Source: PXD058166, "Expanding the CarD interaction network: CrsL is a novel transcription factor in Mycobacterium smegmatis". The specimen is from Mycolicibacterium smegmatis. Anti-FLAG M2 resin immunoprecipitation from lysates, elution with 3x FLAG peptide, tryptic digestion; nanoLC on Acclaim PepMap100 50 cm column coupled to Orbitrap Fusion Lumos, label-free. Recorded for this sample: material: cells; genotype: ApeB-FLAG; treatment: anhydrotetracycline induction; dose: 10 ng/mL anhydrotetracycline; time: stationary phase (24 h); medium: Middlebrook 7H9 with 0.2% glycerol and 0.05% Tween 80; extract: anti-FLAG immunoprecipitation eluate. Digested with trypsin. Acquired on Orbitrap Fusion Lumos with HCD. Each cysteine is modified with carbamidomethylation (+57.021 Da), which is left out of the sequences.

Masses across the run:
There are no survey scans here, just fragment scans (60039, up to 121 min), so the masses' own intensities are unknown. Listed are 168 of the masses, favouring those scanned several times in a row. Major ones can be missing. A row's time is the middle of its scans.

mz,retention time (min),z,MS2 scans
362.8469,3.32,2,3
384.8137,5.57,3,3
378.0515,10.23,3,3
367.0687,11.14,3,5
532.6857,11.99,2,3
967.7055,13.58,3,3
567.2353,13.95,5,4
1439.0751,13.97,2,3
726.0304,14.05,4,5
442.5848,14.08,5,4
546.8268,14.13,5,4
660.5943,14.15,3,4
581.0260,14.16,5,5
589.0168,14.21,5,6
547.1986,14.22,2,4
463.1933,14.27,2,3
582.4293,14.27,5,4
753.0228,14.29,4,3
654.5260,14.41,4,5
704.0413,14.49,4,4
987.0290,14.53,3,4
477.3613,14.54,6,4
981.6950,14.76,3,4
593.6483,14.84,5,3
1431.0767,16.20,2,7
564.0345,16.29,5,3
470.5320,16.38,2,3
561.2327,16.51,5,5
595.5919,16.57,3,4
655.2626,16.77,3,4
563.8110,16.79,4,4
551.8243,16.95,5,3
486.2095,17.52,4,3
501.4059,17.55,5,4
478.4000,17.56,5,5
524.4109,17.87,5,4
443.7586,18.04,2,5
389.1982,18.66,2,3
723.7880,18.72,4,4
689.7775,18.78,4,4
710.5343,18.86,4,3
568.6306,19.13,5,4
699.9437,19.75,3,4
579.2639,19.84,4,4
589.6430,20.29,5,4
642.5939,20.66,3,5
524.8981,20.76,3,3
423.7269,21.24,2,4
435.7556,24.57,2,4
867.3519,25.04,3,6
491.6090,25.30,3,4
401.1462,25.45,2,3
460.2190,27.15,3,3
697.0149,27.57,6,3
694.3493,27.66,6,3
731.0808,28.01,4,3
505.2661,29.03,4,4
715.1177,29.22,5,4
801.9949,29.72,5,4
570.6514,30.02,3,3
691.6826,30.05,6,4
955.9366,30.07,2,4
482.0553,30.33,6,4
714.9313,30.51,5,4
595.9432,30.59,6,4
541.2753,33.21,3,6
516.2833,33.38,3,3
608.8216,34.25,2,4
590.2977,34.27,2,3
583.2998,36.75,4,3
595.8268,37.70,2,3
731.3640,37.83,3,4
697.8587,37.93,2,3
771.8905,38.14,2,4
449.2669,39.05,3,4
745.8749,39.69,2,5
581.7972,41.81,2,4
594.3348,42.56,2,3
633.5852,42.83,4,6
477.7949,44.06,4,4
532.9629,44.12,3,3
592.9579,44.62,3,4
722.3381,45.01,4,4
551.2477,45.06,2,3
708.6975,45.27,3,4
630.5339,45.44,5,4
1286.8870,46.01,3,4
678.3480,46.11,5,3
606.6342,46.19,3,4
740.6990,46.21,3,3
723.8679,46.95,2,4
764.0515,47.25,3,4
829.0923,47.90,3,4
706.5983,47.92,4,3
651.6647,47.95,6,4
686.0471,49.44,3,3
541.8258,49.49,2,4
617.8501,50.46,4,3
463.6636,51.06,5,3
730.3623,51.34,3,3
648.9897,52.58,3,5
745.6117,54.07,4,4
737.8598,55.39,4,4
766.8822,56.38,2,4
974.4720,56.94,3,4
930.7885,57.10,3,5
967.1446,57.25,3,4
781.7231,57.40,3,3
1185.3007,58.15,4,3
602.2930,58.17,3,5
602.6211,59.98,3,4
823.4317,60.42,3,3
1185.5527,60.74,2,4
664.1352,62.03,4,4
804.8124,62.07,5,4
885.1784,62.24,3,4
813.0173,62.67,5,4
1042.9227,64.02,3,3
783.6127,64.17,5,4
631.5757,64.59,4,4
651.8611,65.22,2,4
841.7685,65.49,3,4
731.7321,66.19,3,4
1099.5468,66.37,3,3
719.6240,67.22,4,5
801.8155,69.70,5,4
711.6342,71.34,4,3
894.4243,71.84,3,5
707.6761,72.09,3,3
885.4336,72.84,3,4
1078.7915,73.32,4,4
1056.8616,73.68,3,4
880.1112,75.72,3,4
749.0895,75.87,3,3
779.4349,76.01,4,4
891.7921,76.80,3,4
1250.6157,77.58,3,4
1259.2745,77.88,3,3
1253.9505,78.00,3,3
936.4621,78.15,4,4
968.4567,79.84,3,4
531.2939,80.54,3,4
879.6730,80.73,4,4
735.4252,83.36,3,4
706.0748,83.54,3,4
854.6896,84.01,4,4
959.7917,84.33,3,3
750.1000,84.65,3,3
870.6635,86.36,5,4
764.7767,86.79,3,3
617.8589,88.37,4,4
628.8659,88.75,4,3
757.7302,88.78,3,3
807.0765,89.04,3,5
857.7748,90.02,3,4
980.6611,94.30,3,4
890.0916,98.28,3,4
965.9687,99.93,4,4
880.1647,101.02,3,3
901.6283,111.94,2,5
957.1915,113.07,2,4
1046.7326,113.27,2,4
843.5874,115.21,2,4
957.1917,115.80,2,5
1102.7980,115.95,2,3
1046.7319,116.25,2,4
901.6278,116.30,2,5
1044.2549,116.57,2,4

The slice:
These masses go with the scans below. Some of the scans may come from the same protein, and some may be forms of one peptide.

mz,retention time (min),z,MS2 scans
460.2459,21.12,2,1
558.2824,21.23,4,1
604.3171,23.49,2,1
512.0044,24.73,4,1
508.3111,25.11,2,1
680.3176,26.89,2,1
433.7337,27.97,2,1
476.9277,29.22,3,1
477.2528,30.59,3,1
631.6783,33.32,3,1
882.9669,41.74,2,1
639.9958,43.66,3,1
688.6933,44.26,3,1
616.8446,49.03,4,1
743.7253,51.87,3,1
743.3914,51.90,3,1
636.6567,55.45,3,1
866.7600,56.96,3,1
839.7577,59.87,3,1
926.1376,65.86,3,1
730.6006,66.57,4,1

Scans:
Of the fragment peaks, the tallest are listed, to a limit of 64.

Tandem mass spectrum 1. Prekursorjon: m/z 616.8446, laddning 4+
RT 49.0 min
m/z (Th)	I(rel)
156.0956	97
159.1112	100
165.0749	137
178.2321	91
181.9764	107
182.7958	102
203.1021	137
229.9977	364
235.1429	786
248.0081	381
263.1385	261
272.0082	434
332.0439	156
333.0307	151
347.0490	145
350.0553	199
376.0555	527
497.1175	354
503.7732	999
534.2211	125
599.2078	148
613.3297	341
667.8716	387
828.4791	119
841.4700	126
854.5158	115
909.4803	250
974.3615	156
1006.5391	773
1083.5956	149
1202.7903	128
Suggested sequence: YVLEIVKESGVQIPGGIIEHQR, low
Annotated peaks: [(235.1429, "a2"), (263.1385, "b2"), (503.7732, "y9(2+)"), (828.4791, "b7-NH3"), (909.4803, "y8"), (1006.5391, "y9")]

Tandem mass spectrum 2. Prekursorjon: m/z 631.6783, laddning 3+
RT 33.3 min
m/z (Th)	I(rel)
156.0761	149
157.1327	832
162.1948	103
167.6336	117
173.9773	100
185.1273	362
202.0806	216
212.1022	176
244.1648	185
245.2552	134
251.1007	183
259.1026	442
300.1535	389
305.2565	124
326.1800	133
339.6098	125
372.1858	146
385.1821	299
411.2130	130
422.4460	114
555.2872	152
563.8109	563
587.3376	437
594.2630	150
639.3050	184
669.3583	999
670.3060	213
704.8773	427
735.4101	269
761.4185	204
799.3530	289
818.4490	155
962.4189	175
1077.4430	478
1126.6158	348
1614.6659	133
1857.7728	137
Suggested sequence: SNGLLAPNPDAQAEVLRK, fairly high
Annotated peaks: [(202.0806, "b2"), (259.1026, "b3"), (300.1535, "int. AEV"), (372.1858, "b4"), (563.8109, "y10(2+)"), (669.3583, "y12(2+)"), (704.8773, "y13(2+)"), (761.4185, "y14(2+)"), (1126.6158, "y10")]

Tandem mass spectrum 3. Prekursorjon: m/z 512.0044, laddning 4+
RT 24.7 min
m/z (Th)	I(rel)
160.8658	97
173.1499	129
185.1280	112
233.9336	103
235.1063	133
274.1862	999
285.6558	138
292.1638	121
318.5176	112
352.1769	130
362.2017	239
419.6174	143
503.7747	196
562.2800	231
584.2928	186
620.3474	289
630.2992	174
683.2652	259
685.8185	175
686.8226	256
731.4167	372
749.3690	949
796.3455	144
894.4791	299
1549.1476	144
Suggested sequence: YAIEHRDEVEQIAESQK, fairly high
Annotated peaks: [(235.1063, "b2"), (362.2017, "y3"), (562.2800, "y5"), (685.8185, "b11(2+)")]

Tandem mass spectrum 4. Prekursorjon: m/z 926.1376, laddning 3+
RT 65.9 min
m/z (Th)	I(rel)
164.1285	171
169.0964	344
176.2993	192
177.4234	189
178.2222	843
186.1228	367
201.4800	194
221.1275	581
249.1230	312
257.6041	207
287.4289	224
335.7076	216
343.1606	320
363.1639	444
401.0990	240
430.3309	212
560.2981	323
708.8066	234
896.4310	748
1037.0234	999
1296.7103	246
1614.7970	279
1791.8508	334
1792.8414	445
Suggested sequence: TFNVEIPAIPYEELEKLDDEGQVK, low
Annotated peaks: [(169.0964, "int. PA"), (221.1275, "a2"), (249.1230, "b2"), (343.1606, "int. NVE"), (363.1639, "b3"), (560.2981, "y5"), (896.4310, "y15(2+)"), (1037.0234, "y18(2+)"), (1791.8508, "y15"), (1792.8414, "y15 M+1")]

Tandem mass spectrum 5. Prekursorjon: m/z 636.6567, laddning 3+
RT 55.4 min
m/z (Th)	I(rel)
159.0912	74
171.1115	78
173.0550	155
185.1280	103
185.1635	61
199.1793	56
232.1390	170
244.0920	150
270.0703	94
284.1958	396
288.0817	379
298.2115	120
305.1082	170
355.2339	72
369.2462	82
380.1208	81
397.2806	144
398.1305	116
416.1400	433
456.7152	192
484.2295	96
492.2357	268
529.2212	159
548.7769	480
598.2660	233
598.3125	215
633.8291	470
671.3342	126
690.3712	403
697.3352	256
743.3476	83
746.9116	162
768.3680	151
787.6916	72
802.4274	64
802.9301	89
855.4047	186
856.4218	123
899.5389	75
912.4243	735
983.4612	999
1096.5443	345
Suggested sequence: DGDQILAVIAGSAVNHDGR, high
Annotated peaks: [(171.1115, "int. AV"), (173.0550, "b2"), (185.1280, "int. LA"), (232.1390, "y2"), (244.0920, "int. DQ"), (270.0703, "b3-H2O"), (284.1958, "int. LAV"), (288.0817, "b3"), (298.2115, "int. ILA"), (355.2339, "int. QIL"), (397.2806, "int. ILAV"), (398.1305, "b4-H2O"), (416.1400, "b4"), (456.7152, "y9(2+)"), (484.2295, "y4"), (492.2357, "y10(2+)"), (529.2212, "b5"), (548.7769, "y11(2+)"), (598.2660, "y5"), (598.3125, "y12(2+)"), (633.8291, "y13(2+)"), (690.3712, "y14(2+)"), (697.3352, "y6"), (746.9116, "y15(2+)"), (768.3680, "y7"), (802.4274, "y16-NH3(2+)"), (802.9301, "y16-NH3(2+) M+1"), (855.4047, "y8"), (912.4243, "y9"), (983.4612, "y10"), (1096.5443, "y11")]

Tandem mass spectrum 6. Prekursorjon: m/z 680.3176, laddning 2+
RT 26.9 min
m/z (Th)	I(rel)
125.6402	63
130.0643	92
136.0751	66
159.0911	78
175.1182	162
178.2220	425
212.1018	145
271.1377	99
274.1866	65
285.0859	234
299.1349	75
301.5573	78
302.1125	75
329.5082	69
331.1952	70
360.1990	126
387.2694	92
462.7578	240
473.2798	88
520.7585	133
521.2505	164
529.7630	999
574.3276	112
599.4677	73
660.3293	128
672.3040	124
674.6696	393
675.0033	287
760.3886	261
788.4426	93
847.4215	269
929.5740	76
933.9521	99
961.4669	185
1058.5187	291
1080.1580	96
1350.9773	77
Suggested sequence: WDPNSGETIGQR, high
Annotated peaks: [(159.0911, "W immonium"), (175.1182, "y1"), (212.1018, "int. PN"), (299.1349, "int. PNS"), (302.1125, "b2"), (360.1990, "y3"), (473.2798, "y4"), (520.7585, "y10-H2O(2+)"), (521.2505, "y10-NH3(2+)"), (529.7630, "y10(2+)"), (574.3276, "y5"), (760.3886, "y7"), (847.4215, "y8"), (961.4669, "y9"), (1058.5187, "y10")]

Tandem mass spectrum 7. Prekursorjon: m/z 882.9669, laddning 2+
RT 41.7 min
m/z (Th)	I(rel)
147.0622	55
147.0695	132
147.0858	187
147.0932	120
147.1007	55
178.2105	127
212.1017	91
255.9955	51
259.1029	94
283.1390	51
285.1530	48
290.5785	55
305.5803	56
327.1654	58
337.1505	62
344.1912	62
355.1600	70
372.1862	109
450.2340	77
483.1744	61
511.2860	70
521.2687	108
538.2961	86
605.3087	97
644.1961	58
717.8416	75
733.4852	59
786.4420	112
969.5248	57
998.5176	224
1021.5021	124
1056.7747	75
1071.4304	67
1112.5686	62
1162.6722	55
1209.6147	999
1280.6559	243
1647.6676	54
Against scan 2, this peptide measures about 128.09 Da lighter. Shared peaks include that scan's b3 and b4. Moved by the same mass, divided by the ion's charge: scan 2's y10 to 998.5176 (y9 here), y12(2+) to 605.3087 (y11(2+) here).
Suggested sequence: SNGLLAPNPDAQAEVLR, fairly high
Annotated peaks: [(212.1017, "int. PN"), (259.1029, "b3"), (283.1390, "int. APN"), (285.1530, "int. NGL"), (344.1912, "a4"), (355.1600, "b4-NH3"), (372.1862, "b4"), (538.2961, "b6-H2O"), (605.3087, "y11(2+)"), (786.4420, "y7"), (998.5176, "y9"), (1112.5686, "y10"), (1209.6147, "y11"), (1280.6559, "y12")]

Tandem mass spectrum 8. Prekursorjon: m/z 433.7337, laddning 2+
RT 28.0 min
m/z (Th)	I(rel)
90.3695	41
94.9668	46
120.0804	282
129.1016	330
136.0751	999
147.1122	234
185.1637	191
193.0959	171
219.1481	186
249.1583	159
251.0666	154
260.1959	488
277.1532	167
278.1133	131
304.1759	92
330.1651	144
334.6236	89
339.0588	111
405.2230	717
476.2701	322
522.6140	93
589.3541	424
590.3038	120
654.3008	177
Suggested sequence: GGYLTDIK, high
Annotated peaks: [(129.1016, "y1-H2O"), (136.0751, "Y immonium"), (147.1122, "y1"), (249.1583, "int. YL-CO"), (260.1959, "y2"), (277.1532, "int. YL"), (278.1133, "b3"), (330.1651, "int. LTD"), (405.2230, "y7(2+)"), (476.2701, "y4"), (589.3541, "y5")]

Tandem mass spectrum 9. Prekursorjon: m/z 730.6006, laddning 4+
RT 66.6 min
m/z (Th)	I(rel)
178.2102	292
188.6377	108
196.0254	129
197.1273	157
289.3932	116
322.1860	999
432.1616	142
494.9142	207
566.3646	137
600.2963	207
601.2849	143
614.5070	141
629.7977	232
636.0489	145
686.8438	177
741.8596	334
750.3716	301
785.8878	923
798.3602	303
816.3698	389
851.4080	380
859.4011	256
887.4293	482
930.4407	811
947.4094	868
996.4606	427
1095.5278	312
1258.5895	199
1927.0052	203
Suggested sequence: KQDEVESMISAMAQLYVHGHDLDFR, high
Annotated peaks: [(322.1860, "y2"), (600.2963, "b5"), (629.7977, "y10(2+)"), (741.8596, "y12-NH3(2+)"), (750.3716, "y12(2+)"), (785.8878, "y13(2+)"), (798.3602, "b7-H2O"), (816.3698, "b7"), (851.4080, "y14(2+)"), (859.4011, "y7"), (930.4407, "y16(2+)"), (947.4094, "b8"), (996.4606, "y8"), (1095.5278, "y9"), (1258.5895, "y10")]

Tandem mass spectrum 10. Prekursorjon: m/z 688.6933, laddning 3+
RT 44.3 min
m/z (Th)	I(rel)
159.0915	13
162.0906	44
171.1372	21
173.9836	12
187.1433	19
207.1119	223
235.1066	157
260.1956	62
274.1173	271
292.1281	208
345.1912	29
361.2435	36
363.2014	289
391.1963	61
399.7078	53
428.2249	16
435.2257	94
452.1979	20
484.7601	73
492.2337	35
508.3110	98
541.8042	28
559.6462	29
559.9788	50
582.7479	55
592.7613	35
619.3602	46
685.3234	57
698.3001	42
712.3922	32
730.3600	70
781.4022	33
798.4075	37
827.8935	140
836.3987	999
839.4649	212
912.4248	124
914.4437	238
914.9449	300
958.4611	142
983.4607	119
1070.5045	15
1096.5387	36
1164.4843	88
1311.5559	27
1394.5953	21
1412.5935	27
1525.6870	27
Compared with scan 5, the neutral mass is about 156.11 Da heavier. Recurring here: scan 5's y9, y10, y10(2+) and y11. Moved by the same mass: that scan's b5 to 685.3234 (b6 here).
Suggested sequence: RDGDQILAVIAGSAVNHDGR, fairly high
Annotated peaks: [(391.1963, "b7-NH3(2+)"), (399.7078, "b7(2+)"), (435.2257, "b8(2+)"), (484.7601, "b9(2+)"), (492.2337, "y10(2+)"), (685.3234, "b6"), (798.4075, "b7"), (912.4248, "y9"), (983.4607, "y10"), (1096.5387, "y11")]

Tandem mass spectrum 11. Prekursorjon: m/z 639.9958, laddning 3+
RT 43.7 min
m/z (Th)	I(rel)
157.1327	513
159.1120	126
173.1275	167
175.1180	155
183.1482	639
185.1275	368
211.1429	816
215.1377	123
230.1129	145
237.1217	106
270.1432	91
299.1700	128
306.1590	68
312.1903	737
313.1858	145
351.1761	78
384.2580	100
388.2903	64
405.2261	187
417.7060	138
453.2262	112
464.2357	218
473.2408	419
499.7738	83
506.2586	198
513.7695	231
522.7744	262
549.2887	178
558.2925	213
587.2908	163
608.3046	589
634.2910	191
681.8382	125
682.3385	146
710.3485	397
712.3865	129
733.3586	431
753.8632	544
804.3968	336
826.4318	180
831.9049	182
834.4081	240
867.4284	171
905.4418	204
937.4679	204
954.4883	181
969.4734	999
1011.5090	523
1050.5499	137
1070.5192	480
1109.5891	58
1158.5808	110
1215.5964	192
Suggested sequence: AIAGVSGFGFGGANAHVVMR, high
Annotated peaks: [(157.1327, "a2"), (175.1180, "y1"), (185.1275, "b2"), (306.1590, "y2"), (313.1858, "b4"), (405.2261, "y3"), (506.2586, "y10(2+)"), (608.3046, "y12(2+)"), (681.8382, "y13(2+)"), (682.3385, "y13(2+) M+1"), (710.3485, "y14(2+)"), (712.3865, "y6"), (753.8632, "y15(2+)"), (826.4318, "y7"), (831.9049, "y17(2+)"), (867.4284, "y18(2+)"), (937.4679, "y9-NH3"), (954.4883, "y9"), (1011.5090, "y10"), (1158.5808, "y11"), (1215.5964, "y12")]

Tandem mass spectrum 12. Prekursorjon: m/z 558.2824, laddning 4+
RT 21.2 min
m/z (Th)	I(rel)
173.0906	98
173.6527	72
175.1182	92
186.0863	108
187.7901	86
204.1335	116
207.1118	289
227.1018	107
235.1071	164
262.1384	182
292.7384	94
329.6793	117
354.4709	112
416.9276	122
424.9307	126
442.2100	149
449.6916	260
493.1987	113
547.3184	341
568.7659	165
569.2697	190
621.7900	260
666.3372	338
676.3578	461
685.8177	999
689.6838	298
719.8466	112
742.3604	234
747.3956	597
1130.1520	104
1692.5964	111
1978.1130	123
Relative to scan 3, the neutral mass is about 185.11 Da heavier. Shared peaks include that scan's b2 and b11(2+). Shifted by that mass: that scan's y3 to 547.3184 (y5 here), y5 to 747.3956 (y7 here).
Suggested sequence: YAIEHRDEVEQIAESQKGK, fairly high
Annotated peaks: [(204.1335, "y2"), (207.1118, "a2"), (235.1071, "b2"), (329.6793, "y6-H2O(2+)"), (547.3184, "y5"), (621.7900, "b10(2+)"), (676.3578, "y6"), (685.8177, "b11(2+)"), (689.6838, "y18(3+)"), (742.3604, "b12(2+)"), (747.3956, "y7")]

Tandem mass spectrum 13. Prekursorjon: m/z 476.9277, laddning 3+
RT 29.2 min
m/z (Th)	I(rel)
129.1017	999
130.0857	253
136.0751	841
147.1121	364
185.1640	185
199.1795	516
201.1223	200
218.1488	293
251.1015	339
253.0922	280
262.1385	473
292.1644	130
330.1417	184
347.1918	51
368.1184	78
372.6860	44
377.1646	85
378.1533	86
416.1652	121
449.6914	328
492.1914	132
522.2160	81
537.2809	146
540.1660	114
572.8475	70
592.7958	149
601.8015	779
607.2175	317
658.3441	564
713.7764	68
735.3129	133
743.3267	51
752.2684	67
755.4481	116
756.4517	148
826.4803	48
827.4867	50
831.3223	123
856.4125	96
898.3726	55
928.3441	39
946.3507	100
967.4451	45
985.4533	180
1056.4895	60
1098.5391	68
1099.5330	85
Suggested sequence: LLEQAREELEAK, high
Annotated peaks: [(129.1017, "y1-H2O"), (130.0857, "y1-NH3"), (147.1121, "y1"), (199.1795, "a2"), (201.1223, "y2-NH3"), (218.1488, "y2"), (347.1918, "y3"), (537.2809, "y9(2+)"), (592.7958, "y10-H2O(2+)"), (601.8015, "y10(2+)"), (658.3441, "y11(2+)")]

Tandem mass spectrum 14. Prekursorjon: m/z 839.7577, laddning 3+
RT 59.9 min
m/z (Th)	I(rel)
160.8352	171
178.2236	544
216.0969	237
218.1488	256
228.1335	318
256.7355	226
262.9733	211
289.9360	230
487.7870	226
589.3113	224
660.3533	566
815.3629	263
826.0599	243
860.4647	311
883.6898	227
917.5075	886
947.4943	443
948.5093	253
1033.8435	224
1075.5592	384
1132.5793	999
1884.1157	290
Suggested sequence: TAEEIAAEQSELLGGASTVAELEAK, fairly high
Annotated peaks: [(216.0969, "int. QS"), (218.1488, "y2"), (228.1335, "int. LGG"), (589.3113, "y5"), (660.3533, "y6"), (815.3629, "b8"), (860.4647, "y8"), (947.4943, "y9"), (1075.5592, "y11"), (1132.5793, "y12")]

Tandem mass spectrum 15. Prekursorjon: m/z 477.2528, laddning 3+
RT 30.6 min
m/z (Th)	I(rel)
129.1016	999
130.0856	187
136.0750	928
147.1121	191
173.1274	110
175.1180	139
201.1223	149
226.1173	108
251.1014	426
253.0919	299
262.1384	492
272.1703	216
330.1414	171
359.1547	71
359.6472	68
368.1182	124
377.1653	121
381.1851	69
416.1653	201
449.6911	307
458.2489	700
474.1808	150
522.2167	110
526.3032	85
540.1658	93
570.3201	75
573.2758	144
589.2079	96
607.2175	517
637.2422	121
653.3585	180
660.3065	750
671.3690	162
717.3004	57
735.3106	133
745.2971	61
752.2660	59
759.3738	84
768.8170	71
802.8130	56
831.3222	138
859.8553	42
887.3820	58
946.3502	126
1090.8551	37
Suggested sequence: LKVNDTVSDWPR, high
Annotated peaks: [(175.1180, "y1"), (272.1703, "y2"), (458.2489, "y3"), (570.3201, "b5"), (573.2758, "y4"), (653.3585, "b6-H2O"), (660.3065, "y5"), (671.3690, "b6"), (759.3738, "y6")]

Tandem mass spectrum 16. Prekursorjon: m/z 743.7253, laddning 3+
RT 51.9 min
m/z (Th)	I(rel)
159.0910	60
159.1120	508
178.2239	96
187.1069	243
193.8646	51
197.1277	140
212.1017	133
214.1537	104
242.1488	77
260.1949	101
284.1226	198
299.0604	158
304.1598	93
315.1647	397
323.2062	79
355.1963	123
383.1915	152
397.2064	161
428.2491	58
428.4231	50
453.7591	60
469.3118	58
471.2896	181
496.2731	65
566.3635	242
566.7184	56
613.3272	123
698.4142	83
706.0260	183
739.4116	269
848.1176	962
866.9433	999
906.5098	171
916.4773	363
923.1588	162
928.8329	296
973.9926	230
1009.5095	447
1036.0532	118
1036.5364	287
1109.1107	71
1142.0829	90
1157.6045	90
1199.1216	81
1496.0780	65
Suggested sequence: LPADVPVYGLERVEGSIEER with an M+1 precursor, fairly high
Annotated peaks: [(284.1226, "int. PAD"), (304.1598, "y2"), (383.1915, "int. PADV"), (397.2064, "b4"), (496.2731, "b5"), (866.9433, "y15(2+)"), (916.4773, "y16(2+)"), (973.9926, "y17(2+)"), (1009.5095, "y18(2+)")]

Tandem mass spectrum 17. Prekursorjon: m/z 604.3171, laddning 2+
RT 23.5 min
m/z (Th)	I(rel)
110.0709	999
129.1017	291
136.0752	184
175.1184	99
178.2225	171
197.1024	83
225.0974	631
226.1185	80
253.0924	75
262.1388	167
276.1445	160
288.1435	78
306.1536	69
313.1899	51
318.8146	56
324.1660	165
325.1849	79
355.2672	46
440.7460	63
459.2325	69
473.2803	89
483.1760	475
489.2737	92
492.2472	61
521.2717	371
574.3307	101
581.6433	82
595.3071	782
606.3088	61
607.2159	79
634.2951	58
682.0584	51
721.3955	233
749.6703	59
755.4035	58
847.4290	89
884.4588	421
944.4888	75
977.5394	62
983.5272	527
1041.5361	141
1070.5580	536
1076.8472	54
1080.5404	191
Suggested sequence: HSVYFTQGIR, high
Annotated peaks: [(110.0709, "H immonium"), (136.0752, "Y immonium"), (175.1184, "y1"), (197.1024, "a2"), (225.0974, "b2"), (306.1536, "b3-H2O"), (324.1660, "b3"), (473.2803, "y4"), (574.3307, "y5"), (595.3071, "precursor-H2O(2+)"), (634.2951, "b5"), (721.3955, "y6"), (884.4588, "y7"), (983.5272, "y8"), (1070.5580, "y9")]

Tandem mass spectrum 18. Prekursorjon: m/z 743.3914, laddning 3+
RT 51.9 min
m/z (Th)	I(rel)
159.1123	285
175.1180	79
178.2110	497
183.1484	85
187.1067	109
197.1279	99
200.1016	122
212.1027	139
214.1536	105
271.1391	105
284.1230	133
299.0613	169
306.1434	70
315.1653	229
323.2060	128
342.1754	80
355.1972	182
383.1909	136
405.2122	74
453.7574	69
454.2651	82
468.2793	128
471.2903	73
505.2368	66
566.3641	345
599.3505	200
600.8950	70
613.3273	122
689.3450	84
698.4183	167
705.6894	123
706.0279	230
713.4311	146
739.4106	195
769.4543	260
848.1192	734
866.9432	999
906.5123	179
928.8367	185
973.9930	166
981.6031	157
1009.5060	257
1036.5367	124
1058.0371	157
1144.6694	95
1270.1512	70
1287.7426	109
Suggested sequence: LPADVPVYGLERVEGSIEER, fairly high
Annotated peaks: [(175.1180, "y1"), (183.1484, "a2"), (284.1230, "int. PAD"), (383.1909, "int. PADV"), (705.6894, "y19(3+)"), (706.0279, "y19(3+) M+1"), (866.9432, "y15(2+)"), (973.9930, "y17(2+)"), (1009.5060, "y18(2+)"), (1058.0371, "y19(2+)")]
Probably mixed in: AQAAYVLAVPVIDR (2+), giving b2 200.1016, b3 271.1391, b4 342.1754, b5 505.2368, y5 599.3505, y6 698.4183, y7 769.4543, y9 981.6031, y10 1144.6694

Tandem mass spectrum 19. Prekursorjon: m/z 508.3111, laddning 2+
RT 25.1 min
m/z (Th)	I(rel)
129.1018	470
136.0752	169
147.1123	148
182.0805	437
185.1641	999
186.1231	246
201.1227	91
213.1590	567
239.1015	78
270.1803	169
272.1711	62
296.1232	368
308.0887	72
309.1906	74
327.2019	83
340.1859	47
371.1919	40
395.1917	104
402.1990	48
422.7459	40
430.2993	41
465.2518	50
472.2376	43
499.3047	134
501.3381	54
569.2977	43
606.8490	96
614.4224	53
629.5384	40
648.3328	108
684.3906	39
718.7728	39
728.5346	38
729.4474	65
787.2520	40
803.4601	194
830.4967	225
Suggested sequence: GKTDLAALVK, high
Annotated peaks: [(129.1018, "y1-H2O"), (147.1123, "y1"), (186.1231, "b2"), (402.1990, "b4"), (430.2993, "y4"), (499.3047, "precursor-H2O(2+)"), (501.3381, "y5"), (614.4224, "y6"), (729.4474, "y7"), (830.4967, "y8")]

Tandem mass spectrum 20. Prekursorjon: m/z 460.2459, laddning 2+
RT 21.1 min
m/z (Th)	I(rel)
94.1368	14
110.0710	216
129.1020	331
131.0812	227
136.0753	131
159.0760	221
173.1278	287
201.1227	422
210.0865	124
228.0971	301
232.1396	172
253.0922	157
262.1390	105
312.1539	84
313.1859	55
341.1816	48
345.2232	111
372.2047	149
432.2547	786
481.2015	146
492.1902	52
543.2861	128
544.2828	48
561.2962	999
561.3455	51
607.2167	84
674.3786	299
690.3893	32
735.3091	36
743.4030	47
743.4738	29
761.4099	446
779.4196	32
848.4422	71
Suggested sequence: ASSLESIGR, high
Annotated peaks: [(131.0812, "a2"), (159.0760, "b2"), (173.1278, "int. SL-CO"), (201.1227, "int. SL"), (228.0971, "b3-H2O"), (232.1396, "y2"), (341.1816, "b4-H2O"), (345.2232, "y3"), (372.2047, "y7-H2O(2+)"), (432.2547, "y4"), (543.2861, "y5-H2O"), (561.2962, "y5"), (674.3786, "y6"), (743.4030, "y7-H2O"), (761.4099, "y7"), (848.4422, "y8")]

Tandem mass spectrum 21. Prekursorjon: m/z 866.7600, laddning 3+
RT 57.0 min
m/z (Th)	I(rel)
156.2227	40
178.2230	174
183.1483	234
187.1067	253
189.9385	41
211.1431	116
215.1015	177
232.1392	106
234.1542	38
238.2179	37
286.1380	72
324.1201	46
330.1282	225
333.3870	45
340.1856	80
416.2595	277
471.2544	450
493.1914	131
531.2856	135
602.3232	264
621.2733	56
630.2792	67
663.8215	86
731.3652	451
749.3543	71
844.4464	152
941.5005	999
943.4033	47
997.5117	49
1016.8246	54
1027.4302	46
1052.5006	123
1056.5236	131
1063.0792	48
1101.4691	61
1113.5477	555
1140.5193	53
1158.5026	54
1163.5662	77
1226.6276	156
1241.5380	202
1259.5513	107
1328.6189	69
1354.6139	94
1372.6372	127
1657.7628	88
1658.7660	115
Suggested sequence: DVDYIEAHGTGTILGDPIEADALGR, high
Annotated peaks: [(183.1483, "int. PI-CO"), (187.1067, "a2"), (211.1431, "int. PI"), (215.1015, "b2"), (232.1392, "y2"), (286.1380, "int. LGD"), (330.1282, "b3"), (340.1856, "int. PIE"), (416.2595, "y4"), (471.2544, "y9(2+)"), (493.1914, "b4"), (531.2856, "y5"), (602.3232, "y6"), (621.2733, "b12-H2O(2+)"), (630.2792, "b12(2+)"), (731.3652, "y7"), (844.4464, "y8"), (941.5005, "y9"), (943.4033, "b8"), (1056.5236, "y10"), (1113.5477, "y11"), (1158.5026, "b11"), (1226.6276, "y12"), (1241.5380, "b12-H2O"), (1259.5513, "b12"), (1354.6139, "b13-H2O"), (1372.6372, "b13"), (1657.7628, "b16"), (1658.7660, "b16 M+1")]

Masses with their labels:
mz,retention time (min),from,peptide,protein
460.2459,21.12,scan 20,ASSLESIGR,pks13
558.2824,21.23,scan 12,YAIEHRDEVEQIAESQKGK,pks13
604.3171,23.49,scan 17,HSVYFTQGIR,pks13
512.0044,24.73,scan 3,YAIEHRDEVEQIAESQK,pks13
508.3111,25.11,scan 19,GKTDLAALVK,pks13
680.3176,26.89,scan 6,WDPNSGETIGQR,pks13
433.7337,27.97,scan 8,GGYLTDIK,pks13
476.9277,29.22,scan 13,LLEQAREELEAK,pks13
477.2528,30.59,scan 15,LKVNDTVSDWPR,pks13
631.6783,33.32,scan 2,SNGLLAPNPDAQAEVLRK,pks13
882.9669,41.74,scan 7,SNGLLAPNPDAQAEVLR,pks13
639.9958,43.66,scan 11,AIAGVSGFGFGGANAHVVMR,pks13
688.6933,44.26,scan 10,RDGDQILAVIAGSAVNHDGR,pks13
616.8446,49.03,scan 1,YVLEIVKESGVQIPGGIIEHQR (uncertain),"pks13, if the peptide is right"
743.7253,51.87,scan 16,LPADVPVYGLERVEGSIEER with an M+1 precursor,pks13
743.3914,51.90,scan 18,LPADVPVYGLERVEGSIEER,pks13
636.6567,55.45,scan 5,DGDQILAVIAGSAVNHDGR,pks13
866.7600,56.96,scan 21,DVDYIEAHGTGTILGDPIEADALGR,pks13
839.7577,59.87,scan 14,TAEEIAAEQSELLGGASTVAELEAK,pks13
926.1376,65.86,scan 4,TFNVEIPAIPYEELEKLDDEGQVK (uncertain),"pks13, if the peptide is right"
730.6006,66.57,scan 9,KQDEVESMISAMAQLYVHGHDLDFR,pks13

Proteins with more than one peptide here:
- Scans 2, 3, 5, 6, 7, 8, 9, 10, 11, 12, 13, 14, 15, 16, 17, 18, 19, 20 and 21: 18 peptides of Polyketide synthase PKS13 (pks13, I7FMV0). These scans cover residues 182-189, 373-410, 421-445, 510-521, 526-545, 619-630, 670-678, 987-996, 1040-1064, 1127-1136, 1256-1267, 1334-1377 and 1600-1619 of its 1841 residues. Scans 1 and 4 may belong here too.